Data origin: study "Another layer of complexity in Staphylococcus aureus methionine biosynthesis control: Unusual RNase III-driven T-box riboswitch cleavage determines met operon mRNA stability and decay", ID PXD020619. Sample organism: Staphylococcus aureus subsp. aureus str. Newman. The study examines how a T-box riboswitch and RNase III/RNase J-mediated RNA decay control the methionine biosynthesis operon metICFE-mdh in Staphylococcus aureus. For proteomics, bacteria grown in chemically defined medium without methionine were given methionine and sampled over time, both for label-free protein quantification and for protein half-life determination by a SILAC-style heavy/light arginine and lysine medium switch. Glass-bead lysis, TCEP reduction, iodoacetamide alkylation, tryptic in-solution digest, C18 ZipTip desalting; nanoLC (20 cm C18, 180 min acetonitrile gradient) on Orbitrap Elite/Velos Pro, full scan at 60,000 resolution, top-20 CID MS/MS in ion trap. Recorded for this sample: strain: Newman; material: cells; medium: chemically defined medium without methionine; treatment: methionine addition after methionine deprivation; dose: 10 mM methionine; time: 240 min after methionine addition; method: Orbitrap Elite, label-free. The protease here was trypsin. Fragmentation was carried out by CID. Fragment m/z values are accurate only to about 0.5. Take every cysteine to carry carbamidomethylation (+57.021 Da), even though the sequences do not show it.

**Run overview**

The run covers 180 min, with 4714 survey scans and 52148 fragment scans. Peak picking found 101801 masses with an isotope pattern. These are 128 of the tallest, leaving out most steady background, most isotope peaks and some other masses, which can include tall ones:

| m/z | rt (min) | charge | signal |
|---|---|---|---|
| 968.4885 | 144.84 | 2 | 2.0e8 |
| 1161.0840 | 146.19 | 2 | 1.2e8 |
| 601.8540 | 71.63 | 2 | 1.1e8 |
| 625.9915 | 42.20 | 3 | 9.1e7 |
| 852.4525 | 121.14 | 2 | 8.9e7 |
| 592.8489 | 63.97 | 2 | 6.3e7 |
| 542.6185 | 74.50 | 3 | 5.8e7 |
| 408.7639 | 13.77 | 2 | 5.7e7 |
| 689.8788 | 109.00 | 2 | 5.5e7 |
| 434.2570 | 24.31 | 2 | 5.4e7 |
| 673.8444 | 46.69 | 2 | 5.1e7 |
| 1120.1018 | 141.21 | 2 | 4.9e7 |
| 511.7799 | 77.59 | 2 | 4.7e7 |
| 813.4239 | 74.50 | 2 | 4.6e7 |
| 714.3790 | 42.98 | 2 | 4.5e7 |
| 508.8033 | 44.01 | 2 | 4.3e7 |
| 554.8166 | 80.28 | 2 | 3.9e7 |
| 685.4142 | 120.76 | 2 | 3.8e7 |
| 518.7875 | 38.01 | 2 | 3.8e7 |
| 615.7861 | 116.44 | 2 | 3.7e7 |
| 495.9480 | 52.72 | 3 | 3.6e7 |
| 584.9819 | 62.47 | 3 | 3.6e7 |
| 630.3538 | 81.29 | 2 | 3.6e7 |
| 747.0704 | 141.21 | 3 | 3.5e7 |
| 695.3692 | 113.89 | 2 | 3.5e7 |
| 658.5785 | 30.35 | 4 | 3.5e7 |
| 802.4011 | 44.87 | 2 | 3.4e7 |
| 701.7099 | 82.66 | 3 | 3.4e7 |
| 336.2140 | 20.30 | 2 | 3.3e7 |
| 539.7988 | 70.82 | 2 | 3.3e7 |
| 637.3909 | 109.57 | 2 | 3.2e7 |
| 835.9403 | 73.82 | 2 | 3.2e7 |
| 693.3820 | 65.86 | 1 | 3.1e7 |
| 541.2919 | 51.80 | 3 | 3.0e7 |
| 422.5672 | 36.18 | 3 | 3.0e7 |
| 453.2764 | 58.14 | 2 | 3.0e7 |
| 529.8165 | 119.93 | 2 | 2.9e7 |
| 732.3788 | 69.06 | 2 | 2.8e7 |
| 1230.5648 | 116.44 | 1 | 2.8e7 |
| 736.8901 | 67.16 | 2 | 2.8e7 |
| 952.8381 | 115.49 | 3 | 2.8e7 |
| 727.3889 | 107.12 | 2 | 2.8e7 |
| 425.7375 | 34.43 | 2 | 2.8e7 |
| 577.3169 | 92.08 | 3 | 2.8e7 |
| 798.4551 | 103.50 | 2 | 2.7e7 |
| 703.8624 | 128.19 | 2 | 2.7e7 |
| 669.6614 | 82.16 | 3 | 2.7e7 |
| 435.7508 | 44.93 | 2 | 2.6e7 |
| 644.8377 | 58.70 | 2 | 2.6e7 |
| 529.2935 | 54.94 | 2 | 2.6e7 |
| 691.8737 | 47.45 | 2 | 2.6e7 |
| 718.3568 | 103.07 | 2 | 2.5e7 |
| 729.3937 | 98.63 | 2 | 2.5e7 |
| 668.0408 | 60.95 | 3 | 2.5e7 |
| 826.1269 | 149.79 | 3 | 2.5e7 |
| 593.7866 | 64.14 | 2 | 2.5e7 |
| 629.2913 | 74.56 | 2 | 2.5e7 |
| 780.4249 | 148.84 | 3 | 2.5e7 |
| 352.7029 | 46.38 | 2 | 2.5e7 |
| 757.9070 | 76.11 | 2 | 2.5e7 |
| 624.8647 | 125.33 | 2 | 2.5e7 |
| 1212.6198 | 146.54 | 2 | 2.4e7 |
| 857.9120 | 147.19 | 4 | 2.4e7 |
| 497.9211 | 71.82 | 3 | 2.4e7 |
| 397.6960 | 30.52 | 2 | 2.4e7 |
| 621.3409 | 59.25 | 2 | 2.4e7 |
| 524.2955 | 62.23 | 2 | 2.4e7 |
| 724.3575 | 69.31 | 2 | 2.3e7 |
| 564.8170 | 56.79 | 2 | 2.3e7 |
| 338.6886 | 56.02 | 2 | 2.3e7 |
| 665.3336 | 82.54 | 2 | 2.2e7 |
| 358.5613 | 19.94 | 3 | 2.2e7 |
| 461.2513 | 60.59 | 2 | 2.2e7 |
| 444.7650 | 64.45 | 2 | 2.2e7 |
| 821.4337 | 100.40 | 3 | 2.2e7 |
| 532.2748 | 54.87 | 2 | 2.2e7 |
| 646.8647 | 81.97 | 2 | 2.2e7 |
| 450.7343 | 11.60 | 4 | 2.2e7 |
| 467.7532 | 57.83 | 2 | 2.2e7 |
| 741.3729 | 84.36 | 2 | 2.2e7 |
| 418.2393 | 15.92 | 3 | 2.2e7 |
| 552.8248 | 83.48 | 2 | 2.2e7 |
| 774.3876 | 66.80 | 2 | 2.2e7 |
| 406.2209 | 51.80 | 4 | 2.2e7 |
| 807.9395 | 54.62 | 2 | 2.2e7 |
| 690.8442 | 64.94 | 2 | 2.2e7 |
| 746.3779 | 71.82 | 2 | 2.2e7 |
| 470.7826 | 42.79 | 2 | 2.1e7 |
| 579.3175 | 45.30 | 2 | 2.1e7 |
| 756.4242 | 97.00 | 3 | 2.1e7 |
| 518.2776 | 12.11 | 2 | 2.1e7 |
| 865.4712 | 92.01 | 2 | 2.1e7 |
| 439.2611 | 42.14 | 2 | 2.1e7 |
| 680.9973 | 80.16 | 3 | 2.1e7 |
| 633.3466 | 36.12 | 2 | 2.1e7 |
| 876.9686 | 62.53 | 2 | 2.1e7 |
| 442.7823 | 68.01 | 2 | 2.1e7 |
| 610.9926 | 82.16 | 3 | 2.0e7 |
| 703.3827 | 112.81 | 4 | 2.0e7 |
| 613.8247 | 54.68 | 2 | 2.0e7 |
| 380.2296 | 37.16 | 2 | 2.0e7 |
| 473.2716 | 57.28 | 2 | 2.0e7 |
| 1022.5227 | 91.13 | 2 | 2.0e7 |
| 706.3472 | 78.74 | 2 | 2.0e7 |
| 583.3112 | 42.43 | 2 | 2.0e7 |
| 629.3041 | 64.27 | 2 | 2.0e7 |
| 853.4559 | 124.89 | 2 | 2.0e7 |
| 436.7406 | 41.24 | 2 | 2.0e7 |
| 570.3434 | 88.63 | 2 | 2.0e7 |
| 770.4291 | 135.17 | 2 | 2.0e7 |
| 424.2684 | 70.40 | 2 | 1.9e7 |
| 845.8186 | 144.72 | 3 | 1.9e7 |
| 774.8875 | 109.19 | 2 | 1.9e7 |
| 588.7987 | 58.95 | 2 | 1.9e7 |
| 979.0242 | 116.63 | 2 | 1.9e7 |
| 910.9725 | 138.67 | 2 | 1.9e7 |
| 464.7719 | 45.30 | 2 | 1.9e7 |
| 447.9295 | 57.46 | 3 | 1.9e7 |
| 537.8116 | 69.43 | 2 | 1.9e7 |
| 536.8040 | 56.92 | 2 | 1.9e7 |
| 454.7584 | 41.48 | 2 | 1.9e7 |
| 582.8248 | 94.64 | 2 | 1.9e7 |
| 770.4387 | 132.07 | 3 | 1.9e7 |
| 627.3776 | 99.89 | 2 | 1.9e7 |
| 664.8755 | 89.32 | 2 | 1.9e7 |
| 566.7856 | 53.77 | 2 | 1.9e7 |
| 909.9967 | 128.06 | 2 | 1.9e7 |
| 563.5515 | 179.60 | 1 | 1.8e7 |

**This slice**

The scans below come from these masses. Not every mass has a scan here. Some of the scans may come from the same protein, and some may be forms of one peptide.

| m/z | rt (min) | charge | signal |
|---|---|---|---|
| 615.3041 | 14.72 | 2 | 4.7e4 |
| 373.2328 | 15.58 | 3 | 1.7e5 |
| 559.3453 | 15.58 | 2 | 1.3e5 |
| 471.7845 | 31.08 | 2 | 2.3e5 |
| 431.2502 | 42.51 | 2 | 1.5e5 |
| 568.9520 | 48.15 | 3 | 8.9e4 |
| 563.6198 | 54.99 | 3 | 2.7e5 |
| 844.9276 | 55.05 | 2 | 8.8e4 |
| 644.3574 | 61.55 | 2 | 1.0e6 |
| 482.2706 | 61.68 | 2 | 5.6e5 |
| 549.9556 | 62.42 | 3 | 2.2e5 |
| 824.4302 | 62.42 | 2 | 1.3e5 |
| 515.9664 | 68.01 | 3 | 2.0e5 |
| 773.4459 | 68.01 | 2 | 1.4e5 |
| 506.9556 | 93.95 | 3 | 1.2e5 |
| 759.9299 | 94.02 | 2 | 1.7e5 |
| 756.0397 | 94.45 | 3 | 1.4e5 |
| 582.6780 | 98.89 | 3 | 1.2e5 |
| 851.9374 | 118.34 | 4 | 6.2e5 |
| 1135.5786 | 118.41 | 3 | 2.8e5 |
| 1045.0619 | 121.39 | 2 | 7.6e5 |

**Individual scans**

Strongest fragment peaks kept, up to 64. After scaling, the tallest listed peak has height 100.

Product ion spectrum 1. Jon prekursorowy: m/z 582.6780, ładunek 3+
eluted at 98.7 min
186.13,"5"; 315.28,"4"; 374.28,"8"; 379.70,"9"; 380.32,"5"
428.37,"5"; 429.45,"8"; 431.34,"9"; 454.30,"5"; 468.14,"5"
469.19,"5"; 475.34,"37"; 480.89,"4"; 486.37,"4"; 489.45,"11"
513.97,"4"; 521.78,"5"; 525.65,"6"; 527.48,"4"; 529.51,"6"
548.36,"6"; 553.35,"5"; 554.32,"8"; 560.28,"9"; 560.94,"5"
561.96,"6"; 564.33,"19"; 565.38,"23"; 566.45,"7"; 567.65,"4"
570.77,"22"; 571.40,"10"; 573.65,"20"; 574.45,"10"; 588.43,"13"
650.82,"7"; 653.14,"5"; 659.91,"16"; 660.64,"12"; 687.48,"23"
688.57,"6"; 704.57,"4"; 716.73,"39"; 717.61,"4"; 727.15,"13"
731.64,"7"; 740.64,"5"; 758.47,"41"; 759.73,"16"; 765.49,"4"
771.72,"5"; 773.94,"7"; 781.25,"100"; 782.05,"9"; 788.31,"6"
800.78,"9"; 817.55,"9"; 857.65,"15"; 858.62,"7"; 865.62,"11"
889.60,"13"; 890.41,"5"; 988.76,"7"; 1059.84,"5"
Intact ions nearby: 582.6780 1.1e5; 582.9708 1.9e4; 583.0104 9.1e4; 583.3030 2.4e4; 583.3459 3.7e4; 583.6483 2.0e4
Sequence: GKELFNSLVAVVDKVK
Posterior probability: 99%
Assignments:
m/z 781.25: y14++
m/z 758.47: y7
m/z 716.73: y13++
m/z 687.48: y6
m/z 659.91: y12++
m/z 857.65: y8
m/z 889.60: b8
m/z 588.43: y5
m/z 489.45: y4
m/z 800.78: b15++
m/z 374.28: y3
m/z 429.45: y8++
m/z 988.76: b9
m/z 858.62: y8 isotope
m/z 688.57: y6 isotope
m/z 529.51: y10++
m/z 428.37: b4
m/z 890.41: b8 isotope
m/z 186.13: b2
m/z 315.28: b3

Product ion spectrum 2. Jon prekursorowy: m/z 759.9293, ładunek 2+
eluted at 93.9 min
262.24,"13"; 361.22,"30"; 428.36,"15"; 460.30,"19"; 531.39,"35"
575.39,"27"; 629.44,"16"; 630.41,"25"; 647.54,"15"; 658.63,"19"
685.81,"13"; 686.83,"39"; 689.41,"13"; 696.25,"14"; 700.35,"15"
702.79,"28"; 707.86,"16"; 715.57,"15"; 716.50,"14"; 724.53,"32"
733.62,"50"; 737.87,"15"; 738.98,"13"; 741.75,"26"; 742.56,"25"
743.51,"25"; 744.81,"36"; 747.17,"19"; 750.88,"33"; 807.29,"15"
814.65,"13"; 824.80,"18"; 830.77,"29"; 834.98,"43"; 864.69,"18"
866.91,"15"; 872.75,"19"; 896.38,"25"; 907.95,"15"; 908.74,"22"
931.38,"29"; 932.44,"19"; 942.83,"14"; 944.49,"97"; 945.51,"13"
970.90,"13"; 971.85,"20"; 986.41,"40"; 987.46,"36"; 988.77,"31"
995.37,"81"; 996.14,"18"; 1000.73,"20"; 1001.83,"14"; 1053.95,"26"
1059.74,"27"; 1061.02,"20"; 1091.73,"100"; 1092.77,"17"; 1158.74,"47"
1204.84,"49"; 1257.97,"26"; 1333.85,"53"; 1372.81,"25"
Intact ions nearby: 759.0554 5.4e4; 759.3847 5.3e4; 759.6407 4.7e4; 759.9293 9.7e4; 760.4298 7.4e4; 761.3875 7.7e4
Compared with scan 1, this peptide measures about 227.17 Da lighter. Recurring here: that scan's b4 and b9. Shifted by that mass: scan 1's y4 to 262.24 (y2 here), y5 to 361.22 (y3 here), y6 to 460.30 (y4 here), y7 to 531.39 (y5 here), y8 to 630.41 (y6 here).
Sequence: GKELFNSLVAVVDK
Posterior probability: 99%
Assignments:
m/z 1091.73: y10
m/z 944.49: y9
m/z 1333.85: y12
m/z 1204.84: y11
m/z 1158.74: b11
m/z 531.39: y5
m/z 750.88: p-H2O++
m/z 988.77: b9
m/z 361.22: y3
m/z 575.39: b5
m/z 1059.74: b10
m/z 1257.97: b12
m/z 1372.81: b13
m/z 743.51: y7
m/z 630.41: y6
m/z 460.30: y4
m/z 1092.77: y10 isotope
m/z 629.44: b12++
m/z 428.36: b4
m/z 689.41: b6
m/z 262.24: y2
m/z 945.51: y9 isotope

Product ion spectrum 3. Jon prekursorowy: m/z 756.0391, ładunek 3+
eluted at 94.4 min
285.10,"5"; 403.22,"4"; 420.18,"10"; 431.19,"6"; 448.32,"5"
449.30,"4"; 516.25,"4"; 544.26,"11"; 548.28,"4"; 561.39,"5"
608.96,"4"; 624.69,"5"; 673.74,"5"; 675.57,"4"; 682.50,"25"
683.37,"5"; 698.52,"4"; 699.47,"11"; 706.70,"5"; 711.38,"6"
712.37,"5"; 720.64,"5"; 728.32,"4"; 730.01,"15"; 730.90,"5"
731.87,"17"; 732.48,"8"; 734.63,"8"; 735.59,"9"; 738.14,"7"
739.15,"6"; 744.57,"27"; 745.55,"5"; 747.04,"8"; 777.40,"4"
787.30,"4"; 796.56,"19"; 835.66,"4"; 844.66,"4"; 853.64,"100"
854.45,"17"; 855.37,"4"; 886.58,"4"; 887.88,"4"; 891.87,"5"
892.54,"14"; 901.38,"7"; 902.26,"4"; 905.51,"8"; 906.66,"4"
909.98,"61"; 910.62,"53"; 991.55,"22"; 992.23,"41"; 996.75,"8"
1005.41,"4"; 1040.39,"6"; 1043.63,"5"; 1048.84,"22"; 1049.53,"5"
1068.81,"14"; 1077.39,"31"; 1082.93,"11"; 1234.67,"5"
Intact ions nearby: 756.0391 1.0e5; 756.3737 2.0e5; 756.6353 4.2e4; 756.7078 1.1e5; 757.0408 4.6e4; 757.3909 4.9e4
Sequence: LGNYLNEVFEYNVYVHHR
Posterior probability: 99%
Assignments:
m/z 853.64: y13++
m/z 1077.39: y17++
m/z 682.50: y10++
m/z 1048.84: y16++
m/z 991.55: y15++
m/z 796.56: y12++
m/z 731.87: y11++
m/z 544.26: b5-NH3 or y8++
m/z 699.47: y16+++
m/z 420.18: a4
m/z 711.38: y5
m/z 448.32: b4
m/z 285.10: b3
m/z 561.39: b5
m/z 608.96: y9++
m/z 548.28: y4

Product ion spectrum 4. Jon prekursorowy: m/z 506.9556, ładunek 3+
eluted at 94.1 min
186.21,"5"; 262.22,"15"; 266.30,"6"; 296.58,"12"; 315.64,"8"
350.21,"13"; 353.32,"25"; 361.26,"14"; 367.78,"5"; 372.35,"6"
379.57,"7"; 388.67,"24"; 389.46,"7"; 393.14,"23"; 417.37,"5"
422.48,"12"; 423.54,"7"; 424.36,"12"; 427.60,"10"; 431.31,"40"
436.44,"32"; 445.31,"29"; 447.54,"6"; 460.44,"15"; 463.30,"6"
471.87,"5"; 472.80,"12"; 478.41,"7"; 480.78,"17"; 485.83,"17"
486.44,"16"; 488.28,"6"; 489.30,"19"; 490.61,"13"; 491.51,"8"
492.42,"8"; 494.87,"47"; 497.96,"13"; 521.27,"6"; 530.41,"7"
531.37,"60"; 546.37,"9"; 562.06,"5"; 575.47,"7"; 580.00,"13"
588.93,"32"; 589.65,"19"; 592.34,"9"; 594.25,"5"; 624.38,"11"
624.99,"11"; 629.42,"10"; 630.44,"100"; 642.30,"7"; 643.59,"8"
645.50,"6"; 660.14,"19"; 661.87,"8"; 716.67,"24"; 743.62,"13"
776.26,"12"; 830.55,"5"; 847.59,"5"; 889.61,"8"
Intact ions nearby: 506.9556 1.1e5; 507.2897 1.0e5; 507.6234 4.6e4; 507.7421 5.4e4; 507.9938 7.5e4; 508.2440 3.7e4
The same neutral mass as scan 2, at another charge and at about the same time. The peaks in common include that scan's b5, b12++, y2, y3, y4, y5, y6 and y7.
Sequence: GKELFNSLVAVVDK
Posterior probability: 99%
Assignments:
m/z 630.44: y6
m/z 531.37: y5
m/z 494.87: b9++
m/z 436.44: b8-H2O++
m/z 445.31: b8++
m/z 388.67: b7++
m/z 485.83: b9-H2O++
m/z 262.22: y2
m/z 460.44: y4
m/z 361.26: y3
m/z 743.62: y7
m/z 580.00: b11++
m/z 472.80: y9++
m/z 629.42: b12++
m/z 546.37: y10++
m/z 889.61: b8
m/z 575.47: b5
m/z 530.41: b10++
m/z 372.35: y7++
m/z 266.30: y5++
m/z 186.21: b2
m/z 830.55: y8

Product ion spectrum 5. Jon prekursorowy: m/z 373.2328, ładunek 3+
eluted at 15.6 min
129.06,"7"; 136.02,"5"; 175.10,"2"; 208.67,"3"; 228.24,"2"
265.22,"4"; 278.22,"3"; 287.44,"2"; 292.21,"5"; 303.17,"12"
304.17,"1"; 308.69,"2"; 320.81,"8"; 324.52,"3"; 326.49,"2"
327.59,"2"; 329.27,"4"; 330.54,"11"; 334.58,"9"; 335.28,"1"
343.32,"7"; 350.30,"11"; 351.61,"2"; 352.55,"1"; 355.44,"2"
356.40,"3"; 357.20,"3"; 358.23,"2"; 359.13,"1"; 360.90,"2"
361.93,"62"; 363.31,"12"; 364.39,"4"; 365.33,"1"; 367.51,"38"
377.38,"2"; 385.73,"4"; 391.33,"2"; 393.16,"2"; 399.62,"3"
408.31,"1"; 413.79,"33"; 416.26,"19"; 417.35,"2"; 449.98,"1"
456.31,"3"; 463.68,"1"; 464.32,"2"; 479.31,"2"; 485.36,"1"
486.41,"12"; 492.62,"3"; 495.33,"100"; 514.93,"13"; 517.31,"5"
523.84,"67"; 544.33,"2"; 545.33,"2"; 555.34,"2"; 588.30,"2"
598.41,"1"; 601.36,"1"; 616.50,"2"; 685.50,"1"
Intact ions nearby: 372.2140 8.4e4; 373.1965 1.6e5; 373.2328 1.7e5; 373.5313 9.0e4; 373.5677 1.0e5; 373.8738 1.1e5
Sequence: KKLFGQLQR
Posterior probability: 99%
Assignments:
m/z 495.33: y8++
m/z 367.51: p-H2O+++
m/z 416.26: y3
m/z 303.17: y2
m/z 330.54: y8+++
m/z 517.31: b4
m/z 175.10: y1
m/z 417.35: y3 isotope

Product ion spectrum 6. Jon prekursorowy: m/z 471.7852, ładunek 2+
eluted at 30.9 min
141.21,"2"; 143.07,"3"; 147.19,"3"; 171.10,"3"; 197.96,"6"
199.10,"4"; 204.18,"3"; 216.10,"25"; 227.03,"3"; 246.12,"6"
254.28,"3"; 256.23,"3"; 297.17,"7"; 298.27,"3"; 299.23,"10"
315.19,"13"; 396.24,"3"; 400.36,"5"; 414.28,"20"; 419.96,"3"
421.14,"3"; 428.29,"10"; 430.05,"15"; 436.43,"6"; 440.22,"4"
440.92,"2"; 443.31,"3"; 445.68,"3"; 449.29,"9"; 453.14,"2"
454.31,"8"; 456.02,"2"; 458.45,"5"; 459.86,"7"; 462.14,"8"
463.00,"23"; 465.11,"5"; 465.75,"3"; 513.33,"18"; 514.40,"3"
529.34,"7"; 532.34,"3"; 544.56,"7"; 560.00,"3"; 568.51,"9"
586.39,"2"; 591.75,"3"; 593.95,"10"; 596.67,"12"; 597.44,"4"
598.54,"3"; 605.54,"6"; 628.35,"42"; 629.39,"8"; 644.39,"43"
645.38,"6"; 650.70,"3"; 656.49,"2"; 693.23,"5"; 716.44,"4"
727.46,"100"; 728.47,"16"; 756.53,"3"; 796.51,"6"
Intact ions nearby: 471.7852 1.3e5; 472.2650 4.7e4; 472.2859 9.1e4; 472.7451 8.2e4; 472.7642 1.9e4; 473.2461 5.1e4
Sequence: SKVDVPGLK
Posterior probability: 99%
Assignments:
m/z 727.46: y7
m/z 628.35: y6
m/z 216.10: b2
m/z 463.00: p-H2O++
m/z 414.28: y4
m/z 513.33: y5
m/z 728.47: y7 isotope
m/z 315.19: b3
m/z 428.29: y8++
m/z 299.23: y3-H2O
m/z 629.39: y6 isotope
m/z 297.17: b3-H2O
m/z 529.34: b5
m/z 796.51: b8
m/z 514.40: y5 isotope
m/z 147.19: y1

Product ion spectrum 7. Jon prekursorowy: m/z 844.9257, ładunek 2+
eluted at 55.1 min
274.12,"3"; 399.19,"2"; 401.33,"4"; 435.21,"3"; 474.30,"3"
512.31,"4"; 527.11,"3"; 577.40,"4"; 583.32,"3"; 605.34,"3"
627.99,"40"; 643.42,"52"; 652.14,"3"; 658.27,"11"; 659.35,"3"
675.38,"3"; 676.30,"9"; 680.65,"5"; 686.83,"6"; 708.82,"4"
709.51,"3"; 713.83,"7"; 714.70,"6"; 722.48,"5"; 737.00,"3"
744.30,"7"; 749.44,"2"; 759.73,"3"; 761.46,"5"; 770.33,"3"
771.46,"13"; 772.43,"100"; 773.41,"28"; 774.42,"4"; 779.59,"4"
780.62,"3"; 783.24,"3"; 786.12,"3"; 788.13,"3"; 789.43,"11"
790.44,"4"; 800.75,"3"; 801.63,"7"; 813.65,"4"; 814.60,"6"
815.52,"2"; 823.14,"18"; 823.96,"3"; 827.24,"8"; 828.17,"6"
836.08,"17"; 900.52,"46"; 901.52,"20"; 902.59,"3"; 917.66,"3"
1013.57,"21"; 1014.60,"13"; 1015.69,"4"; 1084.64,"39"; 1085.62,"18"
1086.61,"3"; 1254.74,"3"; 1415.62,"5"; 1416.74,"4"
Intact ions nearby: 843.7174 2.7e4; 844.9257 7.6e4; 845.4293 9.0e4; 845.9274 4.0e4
Sequence: MMGDGIAIKPSQGEVR
Posterior probability: 99%
Assignments:
m/z 772.43: y7
m/z 900.52: y8
m/z 627.99: y12++
m/z 1084.64: y10
m/z 773.41: y7 isotope
m/z 1013.57: y9
m/z 901.52: y8 isotope
m/z 1085.62: y10 isotope
m/z 836.08: p-H2O++
m/z 771.46: b8-H2O
m/z 658.27: b7-H2O
m/z 789.43: b8
m/z 676.30: b7
m/z 1415.62: b14
m/z 1416.74: b14 isotope
m/z 779.59: y15++
m/z 577.40: a6
m/z 790.44: b8 isotope
m/z 675.38: y6
m/z 274.12: y2
m/z 605.34: b6
m/z 659.35: b7-H2O isotope
m/z 435.21: b4
m/z 474.30: b5-H2O
m/z 1254.74: y12

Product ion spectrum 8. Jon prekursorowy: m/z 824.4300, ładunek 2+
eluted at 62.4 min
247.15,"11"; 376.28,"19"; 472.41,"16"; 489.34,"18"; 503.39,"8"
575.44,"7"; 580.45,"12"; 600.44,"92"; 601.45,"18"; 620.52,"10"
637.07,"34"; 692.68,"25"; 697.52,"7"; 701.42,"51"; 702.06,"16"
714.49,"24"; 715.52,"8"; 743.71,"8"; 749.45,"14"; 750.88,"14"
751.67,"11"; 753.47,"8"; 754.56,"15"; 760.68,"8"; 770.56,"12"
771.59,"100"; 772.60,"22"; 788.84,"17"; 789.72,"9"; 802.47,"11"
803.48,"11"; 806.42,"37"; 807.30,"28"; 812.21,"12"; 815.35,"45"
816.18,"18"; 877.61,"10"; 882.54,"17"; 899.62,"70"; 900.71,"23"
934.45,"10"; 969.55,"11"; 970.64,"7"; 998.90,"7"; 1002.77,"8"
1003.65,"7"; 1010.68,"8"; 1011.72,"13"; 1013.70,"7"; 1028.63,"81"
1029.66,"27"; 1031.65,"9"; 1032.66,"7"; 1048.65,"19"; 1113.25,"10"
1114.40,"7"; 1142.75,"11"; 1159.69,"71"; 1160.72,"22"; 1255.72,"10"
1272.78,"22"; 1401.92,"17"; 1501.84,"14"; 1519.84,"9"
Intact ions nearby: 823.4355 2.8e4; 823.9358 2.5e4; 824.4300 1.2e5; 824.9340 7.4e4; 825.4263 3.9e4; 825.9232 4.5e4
Sequence: FVELMEQGNPSLRK
Posterior probability: 99%
Assignments:
m/z 771.59: y7
m/z 600.44: y5
m/z 1028.63: y9
m/z 1159.69: y10
m/z 899.62: y8
m/z 701.42: y12++
m/z 815.35: p-H2O++
m/z 637.07: y11++
m/z 1029.66: y9 isotope
m/z 714.49: y6
m/z 900.71: y8 isotope
m/z 772.60: y7 isotope
m/z 1160.72: y10 isotope
m/z 1272.78: y11
m/z 1048.65: b9
m/z 376.28: b3
m/z 489.34: b4
m/z 601.45: y5 isotope
m/z 882.54: y8-NH3
m/z 1401.92: y12
m/z 754.56: y7-NH3
m/z 749.45: b6
m/z 1501.84: b13
m/z 580.45: y10++
m/z 247.15: b2
m/z 1142.75: y10-NH3
m/z 877.61: b7
m/z 934.45: b8
m/z 1255.72: y11-NH3
m/z 620.52: b5
m/z 503.39: y4
m/z 715.52: y6 isotope
m/z 1010.68: y9-H2O
m/z 697.52: y6-NH3

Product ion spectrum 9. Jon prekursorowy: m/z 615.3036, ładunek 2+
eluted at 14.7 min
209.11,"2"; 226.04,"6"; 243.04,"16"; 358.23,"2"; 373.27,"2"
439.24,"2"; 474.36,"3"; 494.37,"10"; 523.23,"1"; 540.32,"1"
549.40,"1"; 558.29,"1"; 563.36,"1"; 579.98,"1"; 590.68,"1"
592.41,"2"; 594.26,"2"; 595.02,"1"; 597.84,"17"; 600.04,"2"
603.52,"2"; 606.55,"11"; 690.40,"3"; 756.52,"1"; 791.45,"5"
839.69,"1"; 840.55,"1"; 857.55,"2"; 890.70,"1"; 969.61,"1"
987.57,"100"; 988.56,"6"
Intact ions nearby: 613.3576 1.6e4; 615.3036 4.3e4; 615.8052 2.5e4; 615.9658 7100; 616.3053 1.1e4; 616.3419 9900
Sequence: NQPVTSETPEK
Posterior probability: 99%
Assignments:
m/z 987.57: y9
m/z 243.04: b2
m/z 606.55: p-H2O++
m/z 494.37: y9++
m/z 226.04: b2-NH3
m/z 988.56: y9 isotope
m/z 791.45: y7
m/z 474.36: y4
m/z 690.40: y6
m/z 603.52: y5
m/z 373.27: y3
m/z 857.55: b8
m/z 540.32: b5

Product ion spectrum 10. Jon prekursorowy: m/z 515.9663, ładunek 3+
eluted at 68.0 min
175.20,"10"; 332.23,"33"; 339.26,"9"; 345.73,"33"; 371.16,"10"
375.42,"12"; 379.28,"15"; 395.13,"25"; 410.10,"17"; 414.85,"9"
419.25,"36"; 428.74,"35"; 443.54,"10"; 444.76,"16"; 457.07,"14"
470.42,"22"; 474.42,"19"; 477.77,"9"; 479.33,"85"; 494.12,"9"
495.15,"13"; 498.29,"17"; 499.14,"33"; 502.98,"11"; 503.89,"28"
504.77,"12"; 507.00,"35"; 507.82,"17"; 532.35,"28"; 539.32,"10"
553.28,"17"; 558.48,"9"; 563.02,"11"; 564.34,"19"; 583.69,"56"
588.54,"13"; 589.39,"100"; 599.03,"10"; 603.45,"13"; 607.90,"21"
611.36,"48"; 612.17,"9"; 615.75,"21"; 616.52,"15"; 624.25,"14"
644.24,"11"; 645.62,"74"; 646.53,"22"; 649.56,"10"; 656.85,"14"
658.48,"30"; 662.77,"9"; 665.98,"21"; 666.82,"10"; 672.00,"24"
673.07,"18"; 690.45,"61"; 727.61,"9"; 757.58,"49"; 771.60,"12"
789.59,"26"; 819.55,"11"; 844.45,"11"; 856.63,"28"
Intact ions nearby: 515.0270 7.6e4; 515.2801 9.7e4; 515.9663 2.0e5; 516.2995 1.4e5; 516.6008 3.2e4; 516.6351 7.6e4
Sequence: SKSELLVVTGLSGAGK
Posterior probability: 99%
Assignments:
m/z 589.39: y7
m/z 479.33: b9++
m/z 690.45: y8
m/z 757.58: b7
m/z 419.25: y5
m/z 428.74: b8++
m/z 345.73: y8++
m/z 332.23: y4
m/z 658.48: b6
m/z 856.63: b8
m/z 532.35: y6
m/z 789.59: y9
m/z 672.00: b14++
m/z 607.90: b12++
m/z 665.98: y14++
m/z 564.34: b11++
m/z 444.76: y10++
m/z 379.28: b7++

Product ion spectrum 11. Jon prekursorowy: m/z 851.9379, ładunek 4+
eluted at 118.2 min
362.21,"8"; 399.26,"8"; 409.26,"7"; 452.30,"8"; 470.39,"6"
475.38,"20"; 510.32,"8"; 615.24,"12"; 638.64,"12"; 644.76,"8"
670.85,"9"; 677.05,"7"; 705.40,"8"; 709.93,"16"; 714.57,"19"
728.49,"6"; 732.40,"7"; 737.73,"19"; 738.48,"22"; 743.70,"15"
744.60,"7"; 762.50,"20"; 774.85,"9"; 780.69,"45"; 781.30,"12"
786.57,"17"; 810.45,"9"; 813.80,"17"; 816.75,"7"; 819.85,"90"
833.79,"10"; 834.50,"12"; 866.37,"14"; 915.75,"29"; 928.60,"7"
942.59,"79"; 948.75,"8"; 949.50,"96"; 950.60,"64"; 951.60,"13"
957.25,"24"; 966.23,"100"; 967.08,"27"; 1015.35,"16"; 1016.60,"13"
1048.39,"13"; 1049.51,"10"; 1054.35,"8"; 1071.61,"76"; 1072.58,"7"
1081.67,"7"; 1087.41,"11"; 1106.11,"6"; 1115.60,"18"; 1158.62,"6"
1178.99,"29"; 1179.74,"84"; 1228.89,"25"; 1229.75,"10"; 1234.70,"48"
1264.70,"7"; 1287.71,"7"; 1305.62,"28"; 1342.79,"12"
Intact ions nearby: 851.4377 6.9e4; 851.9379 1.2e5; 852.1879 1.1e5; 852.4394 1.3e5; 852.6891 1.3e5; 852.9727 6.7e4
Sequence: SATSELSHIVHAPLTGEVTPLSEVPDQVFSEK
Posterior probability: 90%
Assignments:
m/z 966.23: b19++ or b28+++
m/z 949.50: y8
m/z 819.85: b24+++
m/z 950.60: y8 isotope
m/z 915.75: b18++
m/z 1228.89: b24++
m/z 957.25: b19-H2O++
m/z 737.73: y6
m/z 813.80: b8 or b24-H2O+++
m/z 866.37: b17++
m/z 644.76: b19+++
m/z 510.32: y4
m/z 1264.70: y11
m/z 677.05: b20+++

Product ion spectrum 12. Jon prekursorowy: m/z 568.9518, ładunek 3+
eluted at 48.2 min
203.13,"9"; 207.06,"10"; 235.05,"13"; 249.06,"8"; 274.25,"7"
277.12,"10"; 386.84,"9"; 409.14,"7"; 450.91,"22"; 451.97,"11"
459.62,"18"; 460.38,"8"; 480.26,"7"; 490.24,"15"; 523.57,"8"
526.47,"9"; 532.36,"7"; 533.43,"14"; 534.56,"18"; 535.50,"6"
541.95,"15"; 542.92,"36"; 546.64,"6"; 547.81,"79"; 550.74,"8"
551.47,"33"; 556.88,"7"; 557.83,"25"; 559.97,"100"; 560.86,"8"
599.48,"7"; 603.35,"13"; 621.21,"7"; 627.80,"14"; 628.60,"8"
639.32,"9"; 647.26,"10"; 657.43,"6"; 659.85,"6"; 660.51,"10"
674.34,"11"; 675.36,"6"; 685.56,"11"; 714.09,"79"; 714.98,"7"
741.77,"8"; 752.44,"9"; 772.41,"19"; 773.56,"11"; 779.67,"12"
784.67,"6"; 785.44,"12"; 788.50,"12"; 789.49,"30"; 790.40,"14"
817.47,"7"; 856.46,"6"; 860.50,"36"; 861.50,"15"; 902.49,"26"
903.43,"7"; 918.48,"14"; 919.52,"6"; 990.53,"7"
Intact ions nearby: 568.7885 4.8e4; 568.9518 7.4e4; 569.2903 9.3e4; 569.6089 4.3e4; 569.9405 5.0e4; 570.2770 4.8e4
Compared with scan 7, the neutral mass is about 16.00 Da heavier. Recurring here: scan 7's y2, y7, y12++ and y15++. Moved by the same mass: that scan's b6 to 621.21.
Sequence: M(ox)MGDGIAIKPSQGEVR
Posterior probability: 80%
Lower-ranked matches: MM(ox)GDGIAIKPSQGEVR (20%)
The fragments leave the site open.
Assignments for the first candidate:
m/z 714.09: y14++
m/z 542.92: y10++
m/z 450.91: y8++
m/z 772.41: y7
m/z 490.24: b5-H2O
m/z 627.80: y12++
m/z 779.67: y15++
m/z 773.56: y7 isotope
m/z 674.34: b7-H2O
m/z 685.56: y13++
m/z 386.84: y7++
m/z 621.21: b6
m/z 599.48: y11++
m/z 274.25: y2
m/z 657.43: y6-H2O

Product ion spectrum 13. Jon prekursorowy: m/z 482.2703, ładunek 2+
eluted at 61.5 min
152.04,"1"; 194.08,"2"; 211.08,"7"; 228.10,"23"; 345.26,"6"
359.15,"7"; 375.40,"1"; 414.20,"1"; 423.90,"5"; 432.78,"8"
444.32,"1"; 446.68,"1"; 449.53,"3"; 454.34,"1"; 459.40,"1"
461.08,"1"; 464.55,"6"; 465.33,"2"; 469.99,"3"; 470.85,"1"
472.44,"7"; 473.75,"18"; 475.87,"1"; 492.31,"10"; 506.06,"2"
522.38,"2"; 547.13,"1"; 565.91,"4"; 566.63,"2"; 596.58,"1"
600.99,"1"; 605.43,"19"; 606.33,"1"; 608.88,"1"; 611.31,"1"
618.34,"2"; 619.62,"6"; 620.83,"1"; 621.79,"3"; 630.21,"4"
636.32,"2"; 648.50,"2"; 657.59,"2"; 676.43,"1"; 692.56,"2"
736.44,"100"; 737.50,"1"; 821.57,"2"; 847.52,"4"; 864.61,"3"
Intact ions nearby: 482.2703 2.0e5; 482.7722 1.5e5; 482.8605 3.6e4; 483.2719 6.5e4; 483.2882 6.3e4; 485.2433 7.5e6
Sequence: VQMIFPTK
Posterior probability: 99%
Assignments:
m/z 736.44: y6
m/z 228.10: b2
m/z 605.43: y5
m/z 492.31: y4
m/z 432.78: y7++
m/z 472.44: b4
m/z 211.08: b2-NH3
m/z 359.15: b3
m/z 345.26: y3
m/z 423.90: y7-H2O++
m/z 847.52: y7-NH3
m/z 864.61: y7
m/z 737.50: y6 isotope
m/z 606.33: y5 isotope

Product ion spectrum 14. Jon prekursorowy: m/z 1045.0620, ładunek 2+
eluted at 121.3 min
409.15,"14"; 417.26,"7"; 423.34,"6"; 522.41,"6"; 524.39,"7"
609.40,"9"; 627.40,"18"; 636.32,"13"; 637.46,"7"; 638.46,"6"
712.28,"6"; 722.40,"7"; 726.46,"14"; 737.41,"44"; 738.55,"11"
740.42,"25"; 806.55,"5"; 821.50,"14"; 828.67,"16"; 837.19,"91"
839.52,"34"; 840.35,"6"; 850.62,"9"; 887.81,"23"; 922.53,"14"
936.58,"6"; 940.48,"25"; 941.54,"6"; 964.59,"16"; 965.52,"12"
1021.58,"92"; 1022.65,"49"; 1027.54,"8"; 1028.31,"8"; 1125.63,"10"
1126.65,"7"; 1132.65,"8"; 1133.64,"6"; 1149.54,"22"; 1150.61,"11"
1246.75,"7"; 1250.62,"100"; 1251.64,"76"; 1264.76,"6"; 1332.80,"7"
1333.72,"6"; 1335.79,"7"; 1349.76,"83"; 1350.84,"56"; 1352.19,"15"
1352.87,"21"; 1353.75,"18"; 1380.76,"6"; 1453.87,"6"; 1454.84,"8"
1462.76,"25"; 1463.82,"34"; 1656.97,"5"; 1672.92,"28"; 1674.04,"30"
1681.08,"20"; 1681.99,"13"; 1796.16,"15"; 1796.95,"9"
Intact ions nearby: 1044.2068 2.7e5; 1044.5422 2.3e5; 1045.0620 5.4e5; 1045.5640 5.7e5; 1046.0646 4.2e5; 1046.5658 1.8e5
Sequence: SDITPIIVTQGNITNLDFK
Posterior probability: 99%
Assignments:
m/z 1250.62: y11
m/z 1021.58: y9
m/z 837.19: y15++
m/z 1349.76: y12
m/z 1251.64: y11 isotope
m/z 1350.84: y12 isotope
m/z 1022.65: y9 isotope
m/z 737.41: y6
m/z 839.52: b8
m/z 1674.04: y15 isotope
m/z 1672.92: y15
m/z 1462.76: y13
m/z 740.42: b7
m/z 940.48: b9
m/z 887.81: y16++
m/z 1149.54: y10
m/z 1352.87: b13
m/z 1681.08: b16
m/z 1353.75: b13 isotope
m/z 627.40: b6
m/z 964.59: y8
m/z 821.50: b8-H2O
m/z 409.15: y3
m/z 922.53: b9-H2O
m/z 636.32: y5
m/z 1681.99: b16 isotope
m/z 965.52: y8 isotope
m/z 738.55: y6 isotope
m/z 1150.61: y10 isotope
m/z 1125.63: b11
m/z 609.40: b6-H2O
m/z 850.62: y7
m/z 1132.65: y10-NH3
m/z 417.26: b4
m/z 1126.65: b11 isotope
m/z 722.40: b7-H2O
m/z 1332.80: y12-NH3
m/z 1335.79: b13-NH3
m/z 637.46: y5 isotope
m/z 522.41: y4
m/z 941.54: b9 isotope
m/z 840.35: b8 isotope
m/z 1333.72: y12-NH3 isotope
m/z 1453.87: b14
m/z 1133.64: y10-NH3 isotope

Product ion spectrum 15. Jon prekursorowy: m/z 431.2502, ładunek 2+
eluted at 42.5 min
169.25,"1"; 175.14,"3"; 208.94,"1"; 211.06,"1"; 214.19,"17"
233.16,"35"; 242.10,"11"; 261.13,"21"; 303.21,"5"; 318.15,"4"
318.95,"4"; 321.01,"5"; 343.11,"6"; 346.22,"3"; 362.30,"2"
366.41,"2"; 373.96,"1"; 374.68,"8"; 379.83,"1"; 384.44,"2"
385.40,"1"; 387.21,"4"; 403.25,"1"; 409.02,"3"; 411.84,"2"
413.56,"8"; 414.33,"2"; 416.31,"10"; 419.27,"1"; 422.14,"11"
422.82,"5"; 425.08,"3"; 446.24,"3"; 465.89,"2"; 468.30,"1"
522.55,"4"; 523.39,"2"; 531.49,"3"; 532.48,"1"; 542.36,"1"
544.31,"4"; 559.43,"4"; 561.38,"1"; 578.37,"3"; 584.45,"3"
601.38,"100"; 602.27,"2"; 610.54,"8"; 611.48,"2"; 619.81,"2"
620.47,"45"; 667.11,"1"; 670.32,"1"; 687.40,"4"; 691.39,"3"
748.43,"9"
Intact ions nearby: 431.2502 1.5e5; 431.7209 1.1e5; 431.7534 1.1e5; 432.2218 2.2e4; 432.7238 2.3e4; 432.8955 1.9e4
Compared with scan 5, the neutral mass is about 256.19 Da lighter. Shared peaks include that scan's y1, y2 and y3. Moved by the same mass: scan 5's b4 to 261.13 (b2 here).
Sequence: LFGQLQR
Posterior probability: 99%
Assignments:
m/z 601.38: y5
m/z 233.16: a2
m/z 261.13: b2
m/z 422.14: p-H2O++
m/z 416.31: y3
m/z 748.43: y6
m/z 374.68: y6++
m/z 303.21: y2
m/z 559.43: b5
m/z 687.40: b6
m/z 544.31: y4
m/z 318.15: b3
m/z 446.24: b4
m/z 175.14: y1
m/z 602.27: y5 isotope

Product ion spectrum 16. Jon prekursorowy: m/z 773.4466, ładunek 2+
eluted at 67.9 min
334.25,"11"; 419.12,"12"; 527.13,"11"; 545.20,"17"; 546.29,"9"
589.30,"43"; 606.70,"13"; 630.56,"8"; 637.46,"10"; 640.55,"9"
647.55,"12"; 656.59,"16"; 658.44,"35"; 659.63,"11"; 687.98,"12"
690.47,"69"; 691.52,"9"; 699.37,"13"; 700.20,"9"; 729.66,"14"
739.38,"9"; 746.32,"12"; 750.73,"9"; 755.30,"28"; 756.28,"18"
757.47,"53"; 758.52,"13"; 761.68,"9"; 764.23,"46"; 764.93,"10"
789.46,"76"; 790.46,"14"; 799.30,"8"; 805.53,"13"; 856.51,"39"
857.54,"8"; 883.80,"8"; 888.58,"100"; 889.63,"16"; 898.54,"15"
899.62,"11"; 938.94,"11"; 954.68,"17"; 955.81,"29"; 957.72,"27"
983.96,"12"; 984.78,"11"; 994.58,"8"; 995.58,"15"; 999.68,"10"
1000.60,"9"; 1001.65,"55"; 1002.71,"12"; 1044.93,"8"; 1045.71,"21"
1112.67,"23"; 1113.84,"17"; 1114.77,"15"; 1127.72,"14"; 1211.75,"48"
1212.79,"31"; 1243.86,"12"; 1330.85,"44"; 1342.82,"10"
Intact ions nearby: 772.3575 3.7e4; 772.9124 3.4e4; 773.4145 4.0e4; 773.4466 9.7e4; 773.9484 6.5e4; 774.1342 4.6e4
Same neutral mass as scan 10, in a different charge state and at about the same time. Shared peaks include scan 10's b6, b7, b8, y7, y8 and y9.
Sequence: SKSELLVVTGLSGAGK
Posterior probability: 99%
Assignments:
m/z 888.58: y10
m/z 789.46: y9
m/z 690.47: y8
m/z 1001.65: y11
m/z 757.47: b7
m/z 764.23: p-H2O++
m/z 1330.85: y14
m/z 589.30: y7
m/z 856.51: b8
m/z 658.44: b6
m/z 957.72: b9
m/z 545.20: b5
m/z 889.63: y10 isotope
m/z 1114.77: y12
m/z 1127.72: b11
m/z 790.46: y9 isotope
m/z 758.52: b7 isotope
m/z 1243.86: y13
m/z 1002.71: y11 isotope
m/z 659.63: b6 isotope
m/z 1342.82: b14
m/z 691.52: y8 isotope
m/z 857.54: b8 isotope

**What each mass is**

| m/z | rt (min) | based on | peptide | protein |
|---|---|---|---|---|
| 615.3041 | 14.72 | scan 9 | NQPVTSETPEK | Uncharacterized protein (A0A0H3KEQ5) |
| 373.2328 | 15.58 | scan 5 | KKLFGQLQR | ptsG (or a close relative) |
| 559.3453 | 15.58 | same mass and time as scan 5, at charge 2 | KKLFGQLQR | ptsG (or a close relative) |
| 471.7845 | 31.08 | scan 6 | SKVDVPGLK | ptsG |
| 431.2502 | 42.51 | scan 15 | LFGQLQR | ptsG (or a close relative) |
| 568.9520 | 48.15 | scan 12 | M(ox)MGDGIAIKPSQGEVR (site uncertain) | ptsG |
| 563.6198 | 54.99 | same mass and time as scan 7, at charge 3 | MMGDGIAIKPSQGEVR | ptsG |
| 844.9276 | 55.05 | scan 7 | MMGDGIAIKPSQGEVR | ptsG |
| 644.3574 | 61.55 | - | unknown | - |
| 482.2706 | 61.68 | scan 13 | VQMIFPTK | ptsG |
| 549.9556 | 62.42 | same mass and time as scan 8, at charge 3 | FVELMEQGNPSLRK | NWMN_0733 |
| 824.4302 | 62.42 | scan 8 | FVELMEQGNPSLRK | NWMN_0733 |
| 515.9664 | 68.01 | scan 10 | SKSELLVVTGLSGAGK | NWMN_0733 |
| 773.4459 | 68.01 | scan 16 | SKSELLVVTGLSGAGK | NWMN_0733 |
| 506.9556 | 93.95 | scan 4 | GKELFNSLVAVVDK | NWMN_0733 |
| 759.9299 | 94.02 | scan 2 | GKELFNSLVAVVDK | NWMN_0733 |
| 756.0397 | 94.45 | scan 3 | LGNYLNEVFEYNVYVHHR | NWMN_0733 |
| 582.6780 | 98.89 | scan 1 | GKELFNSLVAVVDKVK | NWMN_0733 |
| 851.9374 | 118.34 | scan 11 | SATSELSHIVHAPLTGEVTPLSEVPDQVFSEK | ptsG |
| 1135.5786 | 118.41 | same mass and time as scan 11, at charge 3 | SATSELSHIVHAPLTGEVTPLSEVPDQVFSEK | ptsG |
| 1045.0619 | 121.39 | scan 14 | SDITPIIVTQGNITNLDFK | ptsG |

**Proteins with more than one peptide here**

- Scans 1, 2, 3, 4, 8, 10 and 16: 5 peptides of Nucleotide-binding protein NWMN_0733 (NWMN_0733, A6QF73). These scans cover residues 9-24, 50-63, 72-87 and 276-293 of its 303 residues.
- Scans 5, 6, 7, 11, 12, 13, 14 and 15: 7 peptides of PTS system glucose-specific EIICBA component (ptsG, A6QDH3). These scans cover residues 3-11, 459-467, 526-573, 580-587 and 646-664 of its 681 residues. 2 of the peptides could also come from a close relative.